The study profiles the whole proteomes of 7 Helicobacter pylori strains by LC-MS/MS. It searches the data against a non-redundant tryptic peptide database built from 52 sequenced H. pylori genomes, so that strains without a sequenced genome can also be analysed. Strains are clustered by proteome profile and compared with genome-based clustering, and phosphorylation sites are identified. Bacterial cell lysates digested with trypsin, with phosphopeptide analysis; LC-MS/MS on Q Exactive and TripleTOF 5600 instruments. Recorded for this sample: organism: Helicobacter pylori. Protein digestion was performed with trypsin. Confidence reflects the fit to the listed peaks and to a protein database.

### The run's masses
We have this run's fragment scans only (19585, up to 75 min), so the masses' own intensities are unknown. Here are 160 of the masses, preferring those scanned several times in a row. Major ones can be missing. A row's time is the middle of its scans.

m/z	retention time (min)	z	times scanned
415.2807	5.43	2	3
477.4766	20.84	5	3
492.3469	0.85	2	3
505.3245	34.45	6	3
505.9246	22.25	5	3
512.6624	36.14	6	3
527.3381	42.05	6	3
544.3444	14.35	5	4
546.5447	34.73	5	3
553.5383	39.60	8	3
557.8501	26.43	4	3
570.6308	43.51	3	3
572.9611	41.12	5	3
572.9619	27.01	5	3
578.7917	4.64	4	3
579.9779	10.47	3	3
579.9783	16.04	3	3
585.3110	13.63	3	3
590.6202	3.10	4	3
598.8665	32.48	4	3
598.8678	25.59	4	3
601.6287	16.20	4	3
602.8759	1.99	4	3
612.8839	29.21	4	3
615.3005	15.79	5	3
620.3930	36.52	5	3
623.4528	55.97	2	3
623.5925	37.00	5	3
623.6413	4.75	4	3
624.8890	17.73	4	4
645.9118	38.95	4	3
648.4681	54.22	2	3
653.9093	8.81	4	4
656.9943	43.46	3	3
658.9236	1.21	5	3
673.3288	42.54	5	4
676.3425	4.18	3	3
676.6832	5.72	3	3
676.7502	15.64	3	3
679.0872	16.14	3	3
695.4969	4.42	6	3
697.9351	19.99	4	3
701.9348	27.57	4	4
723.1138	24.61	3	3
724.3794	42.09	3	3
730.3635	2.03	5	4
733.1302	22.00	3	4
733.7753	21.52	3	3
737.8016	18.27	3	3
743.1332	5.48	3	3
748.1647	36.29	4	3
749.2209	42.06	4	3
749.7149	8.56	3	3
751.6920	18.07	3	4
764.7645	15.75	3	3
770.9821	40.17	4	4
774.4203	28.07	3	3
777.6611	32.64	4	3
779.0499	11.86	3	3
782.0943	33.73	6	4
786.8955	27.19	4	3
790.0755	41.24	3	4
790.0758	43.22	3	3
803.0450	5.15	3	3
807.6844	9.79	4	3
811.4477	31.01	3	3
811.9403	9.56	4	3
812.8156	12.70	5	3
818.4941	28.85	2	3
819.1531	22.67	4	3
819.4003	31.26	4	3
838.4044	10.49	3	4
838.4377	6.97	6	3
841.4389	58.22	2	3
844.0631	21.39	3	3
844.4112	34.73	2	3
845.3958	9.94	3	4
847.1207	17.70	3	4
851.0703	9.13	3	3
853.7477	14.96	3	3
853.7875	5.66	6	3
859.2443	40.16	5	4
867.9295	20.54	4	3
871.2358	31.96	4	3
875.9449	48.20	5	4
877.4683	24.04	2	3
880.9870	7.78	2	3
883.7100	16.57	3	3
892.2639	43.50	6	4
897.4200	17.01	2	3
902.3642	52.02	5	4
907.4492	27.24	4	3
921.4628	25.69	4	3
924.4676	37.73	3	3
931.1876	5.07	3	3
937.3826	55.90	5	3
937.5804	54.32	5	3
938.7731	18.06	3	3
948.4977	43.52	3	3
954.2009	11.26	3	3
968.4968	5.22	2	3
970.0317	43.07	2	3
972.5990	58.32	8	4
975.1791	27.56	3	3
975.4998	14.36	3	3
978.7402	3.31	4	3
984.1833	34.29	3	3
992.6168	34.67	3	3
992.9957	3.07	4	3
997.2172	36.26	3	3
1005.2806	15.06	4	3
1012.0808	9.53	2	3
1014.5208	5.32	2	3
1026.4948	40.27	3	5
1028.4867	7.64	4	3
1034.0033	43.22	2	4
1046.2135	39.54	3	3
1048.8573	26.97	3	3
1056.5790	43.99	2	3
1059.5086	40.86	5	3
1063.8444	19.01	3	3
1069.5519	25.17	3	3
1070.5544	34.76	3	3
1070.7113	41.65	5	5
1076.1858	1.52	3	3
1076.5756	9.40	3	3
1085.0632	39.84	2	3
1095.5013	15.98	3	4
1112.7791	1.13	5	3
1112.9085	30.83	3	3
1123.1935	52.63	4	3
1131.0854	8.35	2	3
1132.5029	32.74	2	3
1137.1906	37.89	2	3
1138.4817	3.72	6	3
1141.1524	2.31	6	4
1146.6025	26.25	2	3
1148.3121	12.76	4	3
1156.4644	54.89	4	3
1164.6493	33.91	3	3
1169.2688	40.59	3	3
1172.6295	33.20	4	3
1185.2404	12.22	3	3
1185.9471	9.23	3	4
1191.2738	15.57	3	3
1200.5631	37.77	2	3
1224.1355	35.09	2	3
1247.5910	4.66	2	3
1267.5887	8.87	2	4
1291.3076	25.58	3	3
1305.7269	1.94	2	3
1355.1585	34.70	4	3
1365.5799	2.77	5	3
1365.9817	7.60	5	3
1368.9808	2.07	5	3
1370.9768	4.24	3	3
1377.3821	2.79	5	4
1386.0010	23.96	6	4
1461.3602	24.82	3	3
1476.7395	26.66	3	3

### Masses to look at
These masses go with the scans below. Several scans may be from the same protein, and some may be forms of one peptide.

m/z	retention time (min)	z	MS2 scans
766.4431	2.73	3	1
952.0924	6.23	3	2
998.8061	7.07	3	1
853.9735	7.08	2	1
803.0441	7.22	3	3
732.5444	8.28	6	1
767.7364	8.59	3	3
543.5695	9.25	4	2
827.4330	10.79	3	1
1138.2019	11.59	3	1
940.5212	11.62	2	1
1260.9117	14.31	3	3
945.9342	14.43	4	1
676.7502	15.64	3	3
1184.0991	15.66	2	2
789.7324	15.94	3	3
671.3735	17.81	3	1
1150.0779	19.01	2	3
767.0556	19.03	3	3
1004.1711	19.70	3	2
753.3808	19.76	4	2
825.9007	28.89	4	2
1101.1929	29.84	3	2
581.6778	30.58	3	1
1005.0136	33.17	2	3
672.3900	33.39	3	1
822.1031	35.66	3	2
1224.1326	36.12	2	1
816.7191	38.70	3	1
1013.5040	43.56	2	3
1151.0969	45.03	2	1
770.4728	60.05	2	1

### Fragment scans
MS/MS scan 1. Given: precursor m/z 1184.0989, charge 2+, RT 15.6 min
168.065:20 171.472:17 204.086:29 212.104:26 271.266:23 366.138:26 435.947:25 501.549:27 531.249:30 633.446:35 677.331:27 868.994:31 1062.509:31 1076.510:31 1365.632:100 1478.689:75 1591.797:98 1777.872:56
What each peak is: y10+ = 1062.509 | y13+ +TSD = 1365.632 | y14+ +L = 1478.689 | y15+ +L = 1591.797 | y17+ +SV = 1777.872 | b6+ = 677.331 | y20-NH3++ = 1076.510
Matches:
- TPFMLSVLLTSDEEGPGIFGTR	0.90
Protein: a variant or close relative of Succinyl-diaminopimelate desuccinylase (dapE, O25002)

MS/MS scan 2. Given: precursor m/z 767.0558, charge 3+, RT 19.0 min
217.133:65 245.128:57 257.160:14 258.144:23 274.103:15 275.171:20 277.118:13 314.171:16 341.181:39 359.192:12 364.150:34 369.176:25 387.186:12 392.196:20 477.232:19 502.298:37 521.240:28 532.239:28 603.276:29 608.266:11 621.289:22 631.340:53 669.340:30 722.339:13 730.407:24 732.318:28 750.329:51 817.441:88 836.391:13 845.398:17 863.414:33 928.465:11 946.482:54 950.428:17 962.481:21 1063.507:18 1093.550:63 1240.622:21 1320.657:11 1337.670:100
What each peak is: y2+ +QK = 275.171 | y4+ +NI = 502.298 | y5+ +E = 631.340 | y6+ +V = 730.407 | y7+ +S = 817.441 | y8+ +E = 946.482 | y9+ +F = 1093.550 | y10+ +F = 1240.622 | y11+ +P = 1337.670 | y11++ = 669.340 | b3+ +ESG = 274.103 | b4+ +I = 387.186 | b6+ +YA = 621.289 | b7+ +E = 750.329 | b8+ +I = 863.414 | b9+ +V = 962.481 | y2-H2O+ = 257.160 | y2-NH3+ = 258.144 | y8-H2O+ = 928.465 | b4-H2O+ = 369.176 | b5-H2O+ = 532.239 | b6-H2O+ = 603.276 | b7-H2O+ = 732.318 | b8-H2O+ = 845.398 | a4+ = 359.192 | a7+ = 722.339 | internal PF-CO = 217.133 | internal PF = 245.128 | internal FE = 277.118 | internal AEI = 314.171 | internal YAE = 364.150 | internal PFF = 392.196 | internal IYAE = 477.232 | internal PFFE = 521.240 | internal PFFES = 608.266
Matches:
- ESGIYAEIVPFFESVENIQK	0.99
Protein: a variant or close relative of GMP synthase [glutamine-hydrolyzing] (guaA, A0A7K1P1P9)

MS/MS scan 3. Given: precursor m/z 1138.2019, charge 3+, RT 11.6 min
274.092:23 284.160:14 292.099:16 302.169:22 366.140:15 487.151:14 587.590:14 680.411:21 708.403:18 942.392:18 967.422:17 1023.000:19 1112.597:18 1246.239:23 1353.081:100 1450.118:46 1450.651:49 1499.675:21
What each peak is: y22++ = 1353.081 | y24++ +GH = 1450.118 | y25++ +V = 1499.675 | b3+ +STI = 302.169 | b7+ = 708.403 | y7-NH3+ = 967.422 | b3-H2O+ = 284.160
Matches:
- STIIVGHPEENEGEFEELSAFLDEFRFDR	0.60
Protein: Ribosomal protein uS12 methylthiotransferase RimO (rimO, A0A4Y4WVT5), if the peptide is right

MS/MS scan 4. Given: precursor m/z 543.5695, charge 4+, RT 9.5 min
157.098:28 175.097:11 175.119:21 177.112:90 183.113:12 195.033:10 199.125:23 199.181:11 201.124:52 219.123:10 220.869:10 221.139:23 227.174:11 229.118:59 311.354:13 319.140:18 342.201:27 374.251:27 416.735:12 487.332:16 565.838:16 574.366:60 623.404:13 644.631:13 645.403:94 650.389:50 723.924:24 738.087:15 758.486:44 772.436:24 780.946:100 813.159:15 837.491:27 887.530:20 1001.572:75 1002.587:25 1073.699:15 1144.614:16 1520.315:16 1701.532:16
What each peak is: y1+ +R = 175.119 | y3+ +AK = 374.251 | y4+ +L = 487.332 | y5+ +S = 574.366 | y6+ +A = 645.403 | y7+ +L = 758.486 | y8+ +E = 887.530 | y9+ +N = 1001.572 | y12++ +GLK = 650.389 | y13++ +F = 723.924 | y14++ +N = 780.946 | y15++ +L = 837.491 | b2+ +GV = 157.098 | y14-NH3++ = 772.436 | internal SL-H2O = 183.113 | internal LL-CO = 199.181 | internal SL = 201.124 | internal LL = 227.174 | internal LD = 229.118 | internal NFG = 319.140 | internal LDL = 342.201
Matches:
- GVLDLLNFGLKNELASLAKR	0.99
Protein: Polyisoprenoid-binding protein (F7218_01010, A0A0L0QDQ7)

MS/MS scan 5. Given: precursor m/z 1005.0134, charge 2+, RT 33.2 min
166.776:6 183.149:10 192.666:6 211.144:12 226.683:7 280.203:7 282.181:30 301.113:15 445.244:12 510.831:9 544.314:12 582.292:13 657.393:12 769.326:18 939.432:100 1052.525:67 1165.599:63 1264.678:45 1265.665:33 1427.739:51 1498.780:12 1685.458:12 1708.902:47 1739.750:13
What each peak is: y6+ = 769.326 | y8+ +GI = 939.432 | y9+ +L = 1052.525 | y10+ +L = 1165.599 | y11+ +V = 1264.678 | y12+ +Y = 1427.739 | y13+ +A = 1498.780 | y15+ +PL = 1708.902 | b3+ +NGE = 301.113 | b6+ +PLA = 582.292 | internal PL-CO = 183.149 | internal PL = 211.144 | internal PLA = 282.181 | internal PLAY = 445.244 | internal PLAYV = 544.314 | internal PLAYVL = 657.393
Matches:
- NGEPLAYVLLGIMYENGR	0.90
Protein: beta-lactamase (B0X41_06565, A0AB36KBJ5)

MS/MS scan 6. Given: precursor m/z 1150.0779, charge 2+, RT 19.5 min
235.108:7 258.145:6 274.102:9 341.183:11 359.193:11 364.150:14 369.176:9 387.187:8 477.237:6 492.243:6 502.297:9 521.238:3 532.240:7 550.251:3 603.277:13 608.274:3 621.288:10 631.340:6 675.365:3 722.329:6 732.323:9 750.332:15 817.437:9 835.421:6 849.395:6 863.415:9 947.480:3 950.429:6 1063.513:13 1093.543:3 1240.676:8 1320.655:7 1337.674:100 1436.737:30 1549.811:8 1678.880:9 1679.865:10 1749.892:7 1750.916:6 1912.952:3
The same neutral mass as scan 2, at another charge and at about the same time. The peaks in common include that scan's b6+, b7+, b8+, y4+, y5+, y7+, y9+ and y11+.
What each peak is: y4+ = 502.297 | y5+ +E = 631.340 | y7+ +SV = 817.437 | y9+ +FE = 1093.543 | y11+ +PF = 1337.674 | y12+ +V = 1436.737 | y13+ +I = 1549.811 | y14+ +E = 1678.880 | y15+ +A = 1749.892 | y16+ +Y = 1912.952 | b3+ +ESG = 274.102 | b4+ +I = 387.187 | b5+ +Y = 550.251 | b6+ +A = 621.288 | b7+ +E = 750.332 | b8+ +I = 863.415 | y2-NH3+ = 258.145 | y11-NH3+ = 1320.655 | b4-H2O+ = 369.176 | b5-H2O+ = 532.240 | b6-H2O+ = 603.277 | b7-H2O+ = 732.323 | a4+ = 359.193 | a7+ = 722.329 | a8+ = 835.421 | internal YA = 235.108 | internal YAE = 364.150 | internal PFFE = 521.238 | internal PFFES = 608.274
Matches:
- ESGIYAEIVPFFESVENIQK	0.99
Protein: a variant or close relative of GMP synthase [glutamine-hydrolyzing] (guaA, A0A7K1P1P9)

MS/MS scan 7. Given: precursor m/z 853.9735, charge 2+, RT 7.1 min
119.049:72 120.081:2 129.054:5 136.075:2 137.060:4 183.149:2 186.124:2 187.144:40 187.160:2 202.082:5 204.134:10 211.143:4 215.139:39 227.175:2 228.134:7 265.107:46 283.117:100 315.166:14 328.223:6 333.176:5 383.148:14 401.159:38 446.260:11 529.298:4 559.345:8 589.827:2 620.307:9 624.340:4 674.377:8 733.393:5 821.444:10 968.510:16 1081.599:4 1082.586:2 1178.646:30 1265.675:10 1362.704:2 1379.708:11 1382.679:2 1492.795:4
What each peak is: y2+ +GK = 204.134 | y3+ +E = 333.176 | y4+ +L = 446.260 | y5+ +I = 559.345 | y6+ +D = 674.377 | y7+ +F = 821.444 | y8+ +F = 968.510 | y9+ +L = 1081.599 | y10+ +P = 1178.646 | y10++ = 589.827 | y11+ +S = 1265.675 | y12+ +N = 1379.708 | y13+ +L = 1492.795 | b2+ +TL = 215.139 | b3+ +L = 328.223 | b5+ +NS = 529.298 | y2-H2O+ = 186.124 | y3-H2O+ = 315.166 | y11-H2O++ = 624.340 | y12-NH3+ = 1362.704 | a2+ = 187.144 | internal PL-CO = 183.149 | internal NS = 202.082 | internal PL = 211.143 | internal LL = 227.175 | internal LN = 228.134 | internal PLFFD = 620.307 | internal PLFFDI = 733.393 | F immonium = 120.081
Matches:
- TLLNSPLFFDILEGK	0.99
Protein: a variant or close relative of Heat-inducible transcription repressor HrcA (hrcA, O24933)

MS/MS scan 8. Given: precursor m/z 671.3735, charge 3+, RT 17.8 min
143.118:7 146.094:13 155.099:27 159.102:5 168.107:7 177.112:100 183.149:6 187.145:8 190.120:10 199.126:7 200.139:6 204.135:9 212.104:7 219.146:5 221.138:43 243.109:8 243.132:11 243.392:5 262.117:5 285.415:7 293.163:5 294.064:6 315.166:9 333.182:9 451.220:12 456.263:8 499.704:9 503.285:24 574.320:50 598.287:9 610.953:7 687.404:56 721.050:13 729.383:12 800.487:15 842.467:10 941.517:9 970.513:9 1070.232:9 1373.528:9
What each peak is: y1+ +K(cam) = 204.135 | y4+ +GLE = 503.285 | y5+ +A = 574.320 | y6+ +I = 687.404 | y7+ +I = 800.487 | b6+ = 729.383 | b7+ +I = 842.467 | y2-H2O+ = 315.166 | y8-NH3++ = 456.263 | b4-H2O+ = 451.220 | b5-H2O+ = 598.287 | internal GAN = 243.109
Matches:
- EPLEFIIGANQIIAGLEK(cam)	0.30
- EPLEFIIGANQIIAGLE(cam)K	0.10
These differ only in where the modification sits.
Protein: a variant or close relative of Peptidyl-prolyl cis-trans isomerase (HK440_06245, A0A439CBQ8), if the peptide is right

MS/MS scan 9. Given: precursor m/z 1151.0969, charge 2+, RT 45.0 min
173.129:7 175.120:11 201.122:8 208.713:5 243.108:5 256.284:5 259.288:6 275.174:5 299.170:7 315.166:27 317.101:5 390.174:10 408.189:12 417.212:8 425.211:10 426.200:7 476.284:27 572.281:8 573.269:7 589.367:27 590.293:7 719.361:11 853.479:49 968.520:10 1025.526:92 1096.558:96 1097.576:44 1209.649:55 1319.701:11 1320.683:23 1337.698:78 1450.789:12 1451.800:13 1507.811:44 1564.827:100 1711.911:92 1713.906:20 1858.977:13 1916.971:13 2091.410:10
What each peak is: y1+ +R = 175.120 | y4+ +STL = 476.284 | y5+ +I = 589.367 | y7+ +TY = 853.479 | y9+ +GD = 1025.526 | y10+ +A = 1096.558 | y11+ +L = 1209.649 | y12+ +Q = 1337.698 | y13+ +I = 1450.789 | y14+ +G = 1507.811 | y15+ +G = 1564.827 | y16+ +F = 1711.911 | y17+ +F = 1858.977 | b2+ +SL = 201.122 | b3+ +N = 315.166 | b6+ +AGF = 590.293 | y12-H2O+ = 1319.701 | y12-NH3+ = 1320.683 | b5-H2O+ = 425.211 | b5-NH3+ = 426.200 | b6-H2O+ = 572.281 | b6-NH3+ = 573.269 | b7-H2O+ = 719.361 | a2+ = 173.129 | internal NAG = 243.108 | internal LNA = 299.170 | internal NAGF = 390.174 | y13+ M+1 = 1451.800
Matches:
- SLNAGFFGGIQLAGDTYISTLR	0.99
Protein: Hop family adhesin AlpB (alpB, A0AAE7DVB1)

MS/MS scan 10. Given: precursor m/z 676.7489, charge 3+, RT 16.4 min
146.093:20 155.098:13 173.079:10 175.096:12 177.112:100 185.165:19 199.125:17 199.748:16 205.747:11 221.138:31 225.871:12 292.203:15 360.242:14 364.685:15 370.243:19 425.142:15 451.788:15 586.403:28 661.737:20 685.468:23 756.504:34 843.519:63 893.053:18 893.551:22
What each peak is: -
Matches: unknown

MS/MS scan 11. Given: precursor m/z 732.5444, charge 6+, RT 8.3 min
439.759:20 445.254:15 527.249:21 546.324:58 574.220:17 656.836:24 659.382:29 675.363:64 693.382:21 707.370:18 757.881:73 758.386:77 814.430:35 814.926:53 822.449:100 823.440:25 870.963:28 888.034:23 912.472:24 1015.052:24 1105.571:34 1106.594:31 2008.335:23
What each peak is: y5+ = 546.324 | y6+ +E = 675.363 | y8++ +TL = 445.254 | y10+ +SE = 1105.571 | b6+ = 659.382 | b7+ +Y = 822.449
Matches:
- KVGIFNYITQFVNIHQEEEDENALKNPLSETLEGLTQK selected as M+1	0.50
Protein: a variant or close relative of L-glutamate gamma-semialdehyde dehydrogenase (RGC53_04580, A0AAW8XE22), if the peptide is right

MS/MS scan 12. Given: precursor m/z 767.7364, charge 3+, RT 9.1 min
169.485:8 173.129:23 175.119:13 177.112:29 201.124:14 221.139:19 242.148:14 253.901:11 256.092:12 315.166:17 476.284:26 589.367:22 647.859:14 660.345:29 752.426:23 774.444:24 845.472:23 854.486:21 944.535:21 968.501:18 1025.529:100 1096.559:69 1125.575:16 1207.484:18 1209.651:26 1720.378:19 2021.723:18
The same neutral mass as scan 9, at another charge, but 36 min earlier. The peaks in common include scan 9's b2+, b3+, y1+, y4+, y5+, y9+, y10+ and y11+.
What each peak is: y1+ +R = 175.119 | y4+ +STL = 476.284 | y5+ +I = 589.367 | y6+ +Y = 752.426 | y8+ +DT = 968.501 | y9+ +G = 1025.529 | y10+ +A = 1096.559 | y11+ +L = 1209.651 | b2+ +SL = 201.124 | b3+ +N = 315.166 | y12-H2O++ = 660.345 | a2+ = 173.129
Matches:
- SLNAGFFGGIQLAGDTYISTLR	0.90
Protein: Hop family adhesin AlpB (alpB, A0AAE7DVB1)

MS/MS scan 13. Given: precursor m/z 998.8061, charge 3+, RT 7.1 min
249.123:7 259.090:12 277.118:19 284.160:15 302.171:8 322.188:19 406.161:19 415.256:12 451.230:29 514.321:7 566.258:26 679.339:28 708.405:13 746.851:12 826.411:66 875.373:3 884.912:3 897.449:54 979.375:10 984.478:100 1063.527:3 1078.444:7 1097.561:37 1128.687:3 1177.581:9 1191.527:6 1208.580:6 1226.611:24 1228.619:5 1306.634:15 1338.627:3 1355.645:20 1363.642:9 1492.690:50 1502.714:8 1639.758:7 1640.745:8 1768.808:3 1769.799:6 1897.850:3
What each peak is: y2+ +FR = 322.188 | y3+ +E = 451.230 | y4+ +D = 566.258 | y5+ +L = 679.339 | y6+ +F = 826.411 | y7+ +A = 897.449 | y8+ +S = 984.478 | y9+ +L = 1097.561 | y10+ +E = 1226.611 | y11+ +E = 1355.645 | y12+ +F = 1502.714 | b3+ +STI = 302.171 | b4+ +I = 415.256 | b5+ +V = 514.321 | b7+ +GH = 708.405 | b10+ +PEE = 1063.527 | b11+ +N = 1177.581 | b12+ +E = 1306.634 | b13+ +G = 1363.642 | b14+ +E = 1492.690 | b14++ = 746.851 | b15+ +F = 1639.758 | b16+ +E = 1768.808 | b16++ = 884.912 | b17+ +E = 1897.850 | y10-H2O+ = 1208.580 | y11-NH3+ = 1338.627 | b3-H2O+ = 284.160 | internal EF-CO = 249.123 | internal EE = 259.090 | internal EF = 277.118 | internal EFE = 406.161 | b16+ M+1 = 1769.799
Matches:
- STIIVGHPEENEGEFEELSAFLDEFR	0.99
Protein: Ribosomal protein uS12 methylthiotransferase RimO (rimO, A0A4Y4WVT5)

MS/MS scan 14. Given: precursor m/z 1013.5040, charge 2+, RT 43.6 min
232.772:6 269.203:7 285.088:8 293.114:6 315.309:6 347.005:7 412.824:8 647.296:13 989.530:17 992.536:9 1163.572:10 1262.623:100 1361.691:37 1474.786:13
What each peak is: y9+ = 989.530 | y12+ +GTD = 1262.623 | y13+ +V = 1361.691 | y14+ +L = 1474.786 | b2+ +EY = 293.114
Matches:
- EYSATLVGTDSESDLAVIR	0.90
Protein: HtrA (htrA, A0A5P6A791)

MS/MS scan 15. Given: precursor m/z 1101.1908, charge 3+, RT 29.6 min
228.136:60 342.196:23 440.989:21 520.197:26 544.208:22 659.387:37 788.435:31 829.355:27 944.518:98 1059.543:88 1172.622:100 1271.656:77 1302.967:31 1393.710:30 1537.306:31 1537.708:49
What each peak is: y7+ = 659.387 | y8+ +E = 788.435 | y10+ +GV = 944.518 | y11+ +N(deam) = 1059.543 | y12+ +L = 1172.622 | y28++ = 1537.708 | b2+ +NI = 228.136
Matches:
- NIEC(cam)EDIEEIEAHAYDVVLN(deam)GVELGGGSIR	0.60
Protein: Aspartate--tRNA(Asp/Asn) ligase (aspS, A0A7K1P144), if the peptide is right

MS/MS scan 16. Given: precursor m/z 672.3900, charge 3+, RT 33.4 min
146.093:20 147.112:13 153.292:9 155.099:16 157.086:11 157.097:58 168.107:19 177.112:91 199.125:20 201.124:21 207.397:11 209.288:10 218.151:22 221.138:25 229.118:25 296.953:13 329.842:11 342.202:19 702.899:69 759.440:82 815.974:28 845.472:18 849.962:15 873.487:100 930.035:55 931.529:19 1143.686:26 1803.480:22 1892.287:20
Compared with scan 4, the neutral mass is about 156.10 Da lighter. Shared peaks include that scan's b2+. Shifted by that mass, divided by the ion's charge: that scan's y3+ to 218.151 (y2+ here), y9+ to 845.472 (y8+ here), y14++ to 702.899 (y13++ here), y15++ to 759.440 (y14++ here).
What each peak is: y1+ +K = 147.112 | y2+ +A = 218.151 | y8+ = 845.472 | y11+ +GLK = 1143.686 | y13++ +NF = 702.899 | y14++ +L = 759.440 | y15++ +L = 815.974 | y16++ +D = 873.487 | y17++ +L = 930.035 | b2+ +GV = 157.097 | y2-NH3+ = 201.124 | internal LD = 229.118 | internal LDL = 342.202
Matches:
- GVLDLLNFGLKNELASLAK	0.99
Protein: Polyisoprenoid-binding protein (F7218_01010, A0A0L0QDQ7)

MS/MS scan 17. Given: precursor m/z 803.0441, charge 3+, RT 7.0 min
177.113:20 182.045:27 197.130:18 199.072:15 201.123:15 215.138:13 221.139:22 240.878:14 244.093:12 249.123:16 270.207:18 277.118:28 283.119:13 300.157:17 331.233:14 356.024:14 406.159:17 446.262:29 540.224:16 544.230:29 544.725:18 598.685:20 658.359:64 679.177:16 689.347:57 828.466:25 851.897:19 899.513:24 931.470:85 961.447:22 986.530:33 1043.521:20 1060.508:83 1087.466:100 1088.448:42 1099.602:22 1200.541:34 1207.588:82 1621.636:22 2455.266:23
What each peak is: y3+ +ALK = 331.233 | y4+ +D = 446.262 | y6+ +NE = 689.347 | y8+ +EI = 931.470 | y9+ +E = 1060.508 | y10+ +F = 1207.588 | b9+ = 1087.466 | b9++ = 544.230 | b10+ +I = 1200.541 | b2-CH4SO+ = 199.072 | internal TI-H2O = 197.130 | internal TI = 215.138 | internal NE = 244.093 | internal FE-CO = 249.123 | internal FE = 277.118 | internal DAL = 300.157 | internal FEE = 406.159 | internal HLC(cam)E = 540.224
Matches:
- DM(ox)TIAHLC(cam)EIFEEINEDALK	0.90
Protein: 2-oxoacid:ferredoxin oxidoreductase subunit alpha (HGK51_05280, A0ABD7CCW7)

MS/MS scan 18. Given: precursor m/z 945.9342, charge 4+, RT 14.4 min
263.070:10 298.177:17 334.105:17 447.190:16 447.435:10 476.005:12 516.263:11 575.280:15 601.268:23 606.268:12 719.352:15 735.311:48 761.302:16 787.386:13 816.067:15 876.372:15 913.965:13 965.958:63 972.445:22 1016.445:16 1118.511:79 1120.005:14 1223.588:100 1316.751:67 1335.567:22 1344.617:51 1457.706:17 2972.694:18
What each peak is: y5+ = 606.268 | y6+ +L = 719.352 | y8+ +C(cam)H = 1016.445 | y11+ +SQI = 1344.617 | y12+ +I = 1457.706 | y17++ = 965.958 | y20++ +SSM = 1118.511 | y22++ +PI = 1223.588 | b5+ = 575.280 | b6+ +C(cam) = 735.311 | b11+ = 1335.567 | internal PIS = 298.177
Matches:
- IGEQFC(cam)PTC(cam)LEPISSMSASDIISQIC(cam)HLEENSK	0.90
Protein: UvrABC system protein A (uvrA, A0AAE7PFF4)

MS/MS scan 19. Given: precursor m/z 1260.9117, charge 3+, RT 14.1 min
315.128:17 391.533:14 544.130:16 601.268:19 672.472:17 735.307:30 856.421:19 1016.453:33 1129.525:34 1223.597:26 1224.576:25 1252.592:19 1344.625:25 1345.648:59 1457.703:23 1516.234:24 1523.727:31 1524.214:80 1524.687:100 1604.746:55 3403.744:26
Same neutral mass as scan 18, at another charge and at about the same time. Shared peaks include that scan's b6+, y8+, y11+, y12+ and y22++.
What each peak is: y7+ = 856.421 | y8+ +C(cam) = 1016.453 | y9+ +I = 1129.525 | y11+ +SQ = 1344.625 | y12+ +I = 1457.703 | y22++ = 1223.597 | y27++ = 1523.727 | b6+ = 735.307 | internal PTC(cam)LE = 601.268
Matches:
- IGEQFC(cam)PTC(cam)LEPISSMSASDIISQIC(cam)HLEENSK	0.60
Protein: UvrABC system protein A (uvrA, A0AAE7PFF4), if the peptide is right

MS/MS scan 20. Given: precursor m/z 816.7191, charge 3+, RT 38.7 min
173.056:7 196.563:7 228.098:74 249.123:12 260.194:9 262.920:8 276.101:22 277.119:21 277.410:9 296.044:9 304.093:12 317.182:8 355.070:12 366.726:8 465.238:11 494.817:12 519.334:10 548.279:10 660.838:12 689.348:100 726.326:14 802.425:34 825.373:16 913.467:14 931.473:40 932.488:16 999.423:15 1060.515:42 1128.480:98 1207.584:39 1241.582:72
What each peak is: y2+ +LK = 260.194 | y6+ = 689.348 | y7+ +I = 802.425 | y8+ +E = 931.473 | y9+ +E = 1060.515 | y10+ +F = 1207.584 | y11++ +I = 660.838 | b2+ +D(cam)M = 304.093 | b6+ = 726.326 | b8+ +LC(cam) = 999.423 | b9+ +E = 1128.480 | b10+ +I = 1241.582 | y8-H2O+ = 913.467 | a2+ = 276.101 | internal FE-CO = 249.123 | internal FE = 277.119
Matches:
- D(cam)MTIAHLC(cam)EIFEEINEDALK	0.35
- (cam)-DMTIAHLC(cam)EIFEEINEDALK	0.30
- DM(cam)TIAHLC(cam)EIFEEINEDALK	0.20
These differ only in where the modification sits.
Protein: 2-oxoacid:ferredoxin oxidoreductase subunit alpha (HGK51_05280, A0ABD7CCW7)

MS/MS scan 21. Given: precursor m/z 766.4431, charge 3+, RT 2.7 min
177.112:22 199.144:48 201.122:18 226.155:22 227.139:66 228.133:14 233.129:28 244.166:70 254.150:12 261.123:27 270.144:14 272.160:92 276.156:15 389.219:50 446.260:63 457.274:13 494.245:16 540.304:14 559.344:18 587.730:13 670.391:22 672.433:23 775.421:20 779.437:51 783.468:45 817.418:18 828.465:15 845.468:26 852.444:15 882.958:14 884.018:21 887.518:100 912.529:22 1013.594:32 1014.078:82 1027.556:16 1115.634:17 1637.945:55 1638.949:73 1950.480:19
What each peak is: y2+ +EK = 276.156 | y4+ +GL = 446.260 | y5+ +L = 559.344 | y6+ +L = 672.433 | y8+ +SQ = 887.518 | y15+ = 1637.945 | y18++ +PYK = 1013.594 | b2+ +(cam)-IT = 272.160 | b7+ = 828.465 | y7-NH3+ = 783.468 | b2-H2O+ = 254.150 | a2+ = 244.166 | internal LS = 201.122 | internal KP = 226.155 | internal NL = 228.133 | internal PY-CO = 233.129 | internal PY = 261.123 | internal PYK = 389.219 | internal PYKPAI = 670.391 | y15+ M+1 = 1638.949
Matches:
- (cam)-ITPYKPAILENLSQLLGLEK	0.40
Protein: Bifunctional enzyme IspD/IspF (ispDF, A0A7K1NYU4), if the peptide is right

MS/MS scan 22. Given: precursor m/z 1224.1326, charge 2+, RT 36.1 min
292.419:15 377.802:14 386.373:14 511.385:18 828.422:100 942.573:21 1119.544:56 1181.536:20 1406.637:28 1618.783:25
What each peak is: y8+ = 828.422 | y11+ +GAY = 1119.544 | y14+ +DTA = 1406.637 | y16+ +LV = 1618.783
Matches:
- FNLPILMLVDTAGAYPGIGAEER	0.60
Protein: Acetyl-coenzyme A carboxylase carboxyl transferase subunit alpha (accA, O25283), if the peptide is right

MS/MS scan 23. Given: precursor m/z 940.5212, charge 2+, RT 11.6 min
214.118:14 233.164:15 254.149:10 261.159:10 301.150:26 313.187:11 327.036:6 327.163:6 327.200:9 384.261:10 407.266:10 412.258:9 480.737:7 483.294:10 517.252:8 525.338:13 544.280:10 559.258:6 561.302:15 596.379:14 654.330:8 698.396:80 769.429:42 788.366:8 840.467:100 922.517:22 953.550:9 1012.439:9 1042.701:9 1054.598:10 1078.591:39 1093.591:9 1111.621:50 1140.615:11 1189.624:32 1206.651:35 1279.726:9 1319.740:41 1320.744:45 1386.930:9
What each peak is: y3+ +FLK = 407.266 | y7+ = 922.517 | y9+ +GV = 1078.591 | y10+ +Q = 1206.651 | y11+ +I = 1319.740 | b2+ +LF = 261.159 | b5+ +SNV = 561.302 | y10-NH3+ = 1189.624 | b5-NH3+ = 544.280 | a2+ = 233.164 | internal SNV = 301.150 | internal NVI = 327.200 | y11+ M+1 = 1320.744
Matches:
- LFSNVIQGVC(cam)ILEFLK	0.90
Protein: site-specific DNA-methyltransferase (adenine-specific) (AA977_06735, A0A1A9HE16)

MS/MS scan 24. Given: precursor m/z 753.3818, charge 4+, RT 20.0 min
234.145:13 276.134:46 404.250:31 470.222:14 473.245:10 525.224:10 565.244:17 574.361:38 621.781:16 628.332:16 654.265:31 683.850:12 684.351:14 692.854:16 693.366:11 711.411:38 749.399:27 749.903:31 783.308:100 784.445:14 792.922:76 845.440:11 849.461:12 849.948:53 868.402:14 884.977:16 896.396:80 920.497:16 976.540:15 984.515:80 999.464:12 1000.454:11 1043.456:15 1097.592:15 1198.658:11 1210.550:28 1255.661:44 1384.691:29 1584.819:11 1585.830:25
What each peak is: y2+ +SK = 234.145 | y4+ +GL = 404.250 | y6+ +GI = 574.361 | y7+ +H = 711.411 | y10+ +SGE = 984.515 | y11+ +L = 1097.592 | y12+ +T = 1198.658 | y13+ +G = 1255.661 | y13++ = 628.332 | y14+ +E = 1384.691 | y14++ = 692.854 | y15++ +L = 749.399 | y16+ +S = 1584.819 | y16++ = 792.922 | y17++ +I = 849.461 | y18++ +A = 884.977 | y19++ +A = 920.497 | b5+ = 525.224 | b6+ +E = 654.265 | b7+ +E = 783.308 | b8+ +I = 896.396 | b9+ +F = 1043.456 | b11++ +QA = 621.781 | y14-H2O++ = 683.850 | y14-NH3++ = 684.351 | b23-NH3++ = 1210.550 | a8+ = 868.402 | internal FQ = 276.134 | y15++ M+1 = 749.903
Matches:
- GHQAMEEIFQAAISLEGTLSGEHGIGLSK	0.99
Protein: Glycolate oxidase subunit GlcD (glcD, A0ABD7CBK1)

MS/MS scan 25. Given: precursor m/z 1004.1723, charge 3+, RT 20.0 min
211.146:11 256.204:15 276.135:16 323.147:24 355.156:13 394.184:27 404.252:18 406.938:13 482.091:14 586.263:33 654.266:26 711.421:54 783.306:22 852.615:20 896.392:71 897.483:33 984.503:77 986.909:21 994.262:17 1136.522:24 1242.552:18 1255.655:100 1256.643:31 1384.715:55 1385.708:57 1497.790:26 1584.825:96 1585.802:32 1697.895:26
Same neutral mass as scan 24, in a different charge state and at about the same time. Shared peaks include scan 24's b7+, b8+, y4+, y7+, y10+, y13+, y14+ and y16+.
What each peak is: y4+ = 404.252 | y7+ +HGI = 711.421 | y9+ +GE = 897.483 | y10+ +S = 984.503 | y13+ +GTL = 1255.655 | y14+ +E = 1384.715 | y15+ +L = 1497.790 | y16+ +S = 1584.825 | y17+ +I = 1697.895 | b3+ +GHQ = 323.147 | b4+ +A = 394.184 | b6+ +ME = 654.266 | b7+ +E = 783.306 | b8+ +I = 896.392 | b10++ +FQ = 586.263 | b11+ +A = 1242.552 | internal FQ = 276.135 | y14+ M+1 = 1385.708
Matches:
- GHQAMEEIFQAAISLEGTLSGEHGIGLSK	0.99
Protein: Glycolate oxidase subunit GlcD (glcD, A0ABD7CBK1)

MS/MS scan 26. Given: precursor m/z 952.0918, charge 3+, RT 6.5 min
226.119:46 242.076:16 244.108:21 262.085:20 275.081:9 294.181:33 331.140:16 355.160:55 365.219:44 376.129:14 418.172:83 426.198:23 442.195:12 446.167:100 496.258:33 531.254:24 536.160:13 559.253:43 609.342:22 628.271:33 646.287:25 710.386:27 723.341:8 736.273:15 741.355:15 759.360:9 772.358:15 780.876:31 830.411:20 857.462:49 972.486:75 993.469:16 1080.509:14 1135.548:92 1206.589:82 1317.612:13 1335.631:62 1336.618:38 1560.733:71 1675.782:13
What each peak is: y2+ +FK = 294.181 | y3+ +A = 365.219 | y4+ +M = 496.258 | y5+ +L = 609.342 | y6+ +T = 710.386 | y7+ +F = 857.462 | y8+ +D = 972.486 | y9+ +Y = 1135.548 | y10+ +A = 1206.589 | y11+ +E = 1335.631 | y13+ +PQ = 1560.733 | y13++ = 780.876 | b4+ = 446.167 | b5+ +I = 559.253 | b6+ +S = 646.287 | b7+ +L = 759.360 | y11-H2O+ = 1317.612 | y12-H2O++ = 723.341 | y13-NH3++ = 772.358 | b3-H2O+ = 242.076 | b6-H2O+ = 628.271 | b7-H2O+ = 741.355 | a4+ = 418.172 | a5+ = 531.254 | internal PQ = 226.119 | internal GW = 244.108 | internal C(cam)T = 262.085 | internal C(cam)N = 275.081 | internal SGW = 331.140 | internal PQE = 355.160 | internal TC(cam)N = 376.129 | internal PQEA = 426.198 | internal C(cam)TC(cam)N = 536.160
Matches:
- DSGWISLC(cam)TC(cam)NPQEAYDFTLMAFK	0.99
Protein: a variant or close relative of 2-oxoacid:ferredoxin oxidoreductase subunit alpha (HGK51_05280, A0ABD7CCW7)

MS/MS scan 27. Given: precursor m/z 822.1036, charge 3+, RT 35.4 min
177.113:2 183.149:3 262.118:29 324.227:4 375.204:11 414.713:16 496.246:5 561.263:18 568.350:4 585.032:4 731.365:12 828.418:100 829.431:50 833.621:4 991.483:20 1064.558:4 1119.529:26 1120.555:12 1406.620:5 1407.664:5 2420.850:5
What each peak is: y5+ = 561.263 | y7+ +GI = 731.365 | y8+ +P = 828.418 | y8++ = 414.713 | y9+ +Y = 991.483 | y9++ = 496.246 | y11+ +GA = 1119.529 | b2+ +FN = 262.118 | b3+ +L = 375.204 | internal LPI = 324.227 | internal PILML = 568.350
Matches:
- FNLPILMLIDTAGAYPGIGAEER selected as M+3	0.90
Protein: a variant or close relative of Acetyl-coenzyme A carboxylase carboxyl transferase subunit alpha (accA, O25283)

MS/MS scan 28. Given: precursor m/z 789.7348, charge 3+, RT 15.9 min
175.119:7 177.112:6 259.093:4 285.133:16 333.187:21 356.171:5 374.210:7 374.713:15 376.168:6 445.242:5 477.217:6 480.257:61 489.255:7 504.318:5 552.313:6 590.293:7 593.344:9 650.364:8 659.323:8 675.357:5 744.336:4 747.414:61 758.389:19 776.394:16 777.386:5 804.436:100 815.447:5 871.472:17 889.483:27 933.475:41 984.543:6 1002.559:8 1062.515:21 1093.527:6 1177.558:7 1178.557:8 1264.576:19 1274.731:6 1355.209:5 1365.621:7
What each peak is: y1+ +R = 175.119 | y3+ +GT = 333.187 | y4+ +F = 480.257 | y5+ +I = 593.344 | y6+ +G = 650.364 | y7+ +P = 747.414 | y7++ = 374.210 | y8+ +G = 804.436 | y9+ +E = 933.475 | y10+ +E = 1062.515 | y11+ +D = 1177.558 | y12+ +S = 1264.576 | y13+ +T = 1365.621 | b4+ = 477.217 | b5+ +L = 590.293 | b7+ +SV = 776.394 | b8+ +L = 889.483 | b9+ +L = 1002.559 | b6-H2O+ = 659.323 | b7-H2O+ = 758.389 | b8-H2O+ = 871.472 | b9-H2O+ = 984.543 | internal EE = 259.093 | internal PFM = 376.168 | internal PFML = 489.255 | y11+ M+1 = 1178.557
Matches:
- TPFMLSVLLTSDEEGPGIFGTR	0.99
Protein: a variant or close relative of Succinyl-diaminopimelate desuccinylase (dapE, O25002)

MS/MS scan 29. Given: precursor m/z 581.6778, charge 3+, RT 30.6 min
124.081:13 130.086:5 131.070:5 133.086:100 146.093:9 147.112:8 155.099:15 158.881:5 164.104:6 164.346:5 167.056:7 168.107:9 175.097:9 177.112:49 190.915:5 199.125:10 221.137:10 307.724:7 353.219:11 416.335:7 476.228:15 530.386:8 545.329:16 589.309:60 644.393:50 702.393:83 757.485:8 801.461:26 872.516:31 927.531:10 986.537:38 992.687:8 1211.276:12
What each peak is: y1+ +K = 147.112 | y5+ = 545.329 | y6+ +V = 644.393 | y7+ +I = 757.485 | b4+ = 476.228 | b5+ +I = 589.309 | b6+ +I = 702.393 | b7+ +V = 801.461 | b8+ +A = 872.516 | b9+ +N = 986.537 | y1-NH3+ = 130.086
Matches:
- GRFDIIVANIVADVIK	0.50
- GRFDIIVANLVADVIK	0.50
The I/L forms fit the peaks equally well.
Protein: Ribosomal protein L11 methyltransferase (prmA, A0A496H4A1)

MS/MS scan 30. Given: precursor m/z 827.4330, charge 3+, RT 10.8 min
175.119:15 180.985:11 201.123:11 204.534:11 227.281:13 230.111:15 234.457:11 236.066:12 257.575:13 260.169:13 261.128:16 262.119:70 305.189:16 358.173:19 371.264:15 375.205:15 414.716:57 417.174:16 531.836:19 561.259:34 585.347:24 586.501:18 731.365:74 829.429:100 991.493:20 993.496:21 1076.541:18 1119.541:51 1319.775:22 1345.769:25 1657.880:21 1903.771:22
What each peak is: y1+ +R = 175.119 | y5+ = 561.259 | y7+ +GI = 731.365 | y8++ +P = 414.716 | y9+ +Y = 991.493 | y11+ +GA = 1119.541 | b2+ +FN = 262.119 | b3+ +L = 375.205 | b5+ +PI = 585.347 | b3-NH3+ = 358.173 | internal LM(ox) = 261.128
Matches:
- FNLPILM(ox)LIDTAGAYPGIGAEER selected as M+3	0.90
Protein: a variant or close relative of Acetyl-coenzyme A carboxylase carboxyl transferase subunit alpha (accA, O25283)

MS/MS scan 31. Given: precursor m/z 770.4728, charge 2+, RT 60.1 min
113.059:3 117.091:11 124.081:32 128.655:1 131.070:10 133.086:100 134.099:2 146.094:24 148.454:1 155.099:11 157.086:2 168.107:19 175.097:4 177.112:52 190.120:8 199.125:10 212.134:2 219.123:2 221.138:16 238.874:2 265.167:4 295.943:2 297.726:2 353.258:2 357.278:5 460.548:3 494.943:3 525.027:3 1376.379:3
What each peak is: -
Matches: none found

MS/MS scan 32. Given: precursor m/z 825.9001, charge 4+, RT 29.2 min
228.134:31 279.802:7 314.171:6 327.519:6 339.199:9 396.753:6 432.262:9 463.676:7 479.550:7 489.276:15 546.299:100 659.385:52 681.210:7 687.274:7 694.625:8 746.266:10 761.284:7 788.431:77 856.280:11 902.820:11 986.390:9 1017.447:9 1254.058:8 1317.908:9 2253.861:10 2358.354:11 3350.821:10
What each peak is: y4+ = 432.262 | y5+ +G = 489.276 | y6+ +G = 546.299 | y7+ +L = 659.385 | y8+ +E = 788.431 | b2+ +NI = 228.134 | b6+ = 761.284 | b8-NH3+ = 986.390 | internal IEA = 314.171
Matches:
- NIEC(cam)EDIEEIEAHAYDVVLNGVELGGGSIR	0.60
Protein: Aspartate--tRNA(Asp/Asn) ligase (aspS, A0A7K1P144), if the peptide is right

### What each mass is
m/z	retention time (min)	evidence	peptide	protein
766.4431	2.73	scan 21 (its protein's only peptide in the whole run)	(cam)-ITPYKPAILENLSQLLGLEK (only a guess)	ispDF, if the peptide is right (rests on one peptide)
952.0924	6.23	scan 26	DSGWISLC(cam)TC(cam)NPQEAYDFTLMAFK	a variant or close relative of 2-oxoacid:ferredoxin oxidoreductase subunit alpha (A0ABD7CCW7)
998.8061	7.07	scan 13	STIIVGHPEENEGEFEELSAFLDEFR	rimO
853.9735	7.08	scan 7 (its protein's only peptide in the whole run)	TLLNSPLFFDILEGK	a variant or close relative of hrcA (rests on one peptide)
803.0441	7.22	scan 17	DM(ox)TIAHLC(cam)EIFEEINEDALK	2-oxoacid:ferredoxin oxidoreductase subunit alpha (A0ABD7CCW7)
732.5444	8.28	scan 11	KVGIFNYITQFVNIHQEEEDENALKNPLSETLEGLTQK selected as M+1 (uncertain)	a variant or close relative of L-glutamate gamma-semialdehyde dehydrogenase (A0AAW8XE22), if the peptide is right
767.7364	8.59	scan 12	SLNAGFFGGIQLAGDTYISTLR	alpB
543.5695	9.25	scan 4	GVLDLLNFGLKNELASLAKR	Polyisoprenoid-binding protein (A0A0L0QDQ7)
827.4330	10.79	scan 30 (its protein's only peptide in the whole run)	FNLPILM(ox)LIDTAGAYPGIGAEER selected as M+3	a variant or close relative of accA (rests on one peptide)
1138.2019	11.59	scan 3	STIIVGHPEENEGEFEELSAFLDEFRFDR (uncertain)	rimO, if the peptide is right
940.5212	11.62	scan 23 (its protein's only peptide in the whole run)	LFSNVIQGVC(cam)ILEFLK	site-specific DNA-methyltransferase (adenine-specific) (A0A1A9HE16) (rests on one peptide)
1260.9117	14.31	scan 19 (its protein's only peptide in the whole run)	IGEQFC(cam)PTC(cam)LEPISSMSASDIISQIC(cam)HLEENSK (uncertain)	uvrA, if the peptide is right (rests on one peptide)
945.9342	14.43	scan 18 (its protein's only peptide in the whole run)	IGEQFC(cam)PTC(cam)LEPISSMSASDIISQIC(cam)HLEENSK	uvrA (rests on one peptide)
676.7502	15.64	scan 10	no label	-
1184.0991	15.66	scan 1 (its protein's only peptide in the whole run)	TPFMLSVLLTSDEEGPGIFGTR	a variant or close relative of dapE (rests on one peptide)
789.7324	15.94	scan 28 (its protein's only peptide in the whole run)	TPFMLSVLLTSDEEGPGIFGTR	a variant or close relative of dapE (rests on one peptide)
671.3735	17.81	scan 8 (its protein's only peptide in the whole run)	EPLEFIIGANQIIAGLEK(cam) (only a guess)	a variant or close relative of Peptidyl-prolyl cis-trans isomerase (A0A439CBQ8), if the peptide is right (rests on one peptide)
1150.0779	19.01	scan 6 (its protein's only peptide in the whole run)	ESGIYAEIVPFFESVENIQK	a variant or close relative of guaA (rests on one peptide)
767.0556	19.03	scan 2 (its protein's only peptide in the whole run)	ESGIYAEIVPFFESVENIQK	a variant or close relative of guaA (rests on one peptide)
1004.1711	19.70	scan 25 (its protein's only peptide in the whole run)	GHQAMEEIFQAAISLEGTLSGEHGIGLSK	glcD (rests on one peptide)
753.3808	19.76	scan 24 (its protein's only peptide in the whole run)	GHQAMEEIFQAAISLEGTLSGEHGIGLSK	glcD (rests on one peptide)
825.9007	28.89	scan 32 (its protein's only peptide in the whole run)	NIEC(cam)EDIEEIEAHAYDVVLNGVELGGGSIR (uncertain)	aspS, if the peptide is right (rests on one peptide)
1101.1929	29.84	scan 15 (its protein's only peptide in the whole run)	NIEC(cam)EDIEEIEAHAYDVVLN(deam)GVELGGGSIR (uncertain)	aspS, if the peptide is right (rests on one peptide)
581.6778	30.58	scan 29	GRFDIIVANIVADVIK (I or L uncertain)	prmA
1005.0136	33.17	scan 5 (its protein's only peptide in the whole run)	NGEPLAYVLLGIMYENGR	beta-lactamase (A0AB36KBJ5) (rests on one peptide)
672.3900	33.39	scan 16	GVLDLLNFGLKNELASLAK	Polyisoprenoid-binding protein (A0A0L0QDQ7)
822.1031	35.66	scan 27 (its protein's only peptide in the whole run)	FNLPILMLIDTAGAYPGIGAEER selected as M+3	a variant or close relative of accA (rests on one peptide)
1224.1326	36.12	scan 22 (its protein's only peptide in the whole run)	FNLPILMLVDTAGAYPGIGAEER (uncertain)	accA, if the peptide is right (rests on one peptide)
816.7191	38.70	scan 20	D(cam)MTIAHLC(cam)EIFEEINEDALK (site uncertain)	2-oxoacid:ferredoxin oxidoreductase subunit alpha (A0ABD7CCW7)
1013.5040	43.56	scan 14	EYSATLVGTDSESDLAVIR	htrA
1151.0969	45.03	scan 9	SLNAGFFGGIQLAGDTYISTLR	alpB
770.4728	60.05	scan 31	no label	-

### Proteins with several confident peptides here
- Scans 4 and 16: 2 peptides of Polyisoprenoid-binding protein (F7218_01010, A0A0L0QDQ7). These scans cover residues 142-161 of its 184 residues.
- Scans 17, 20 and 26: 2 peptides of 2-oxoacid:ferredoxin oxidoreductase subunit alpha (HGK51_05280, A0ABD7CCW7) or of its close relatives.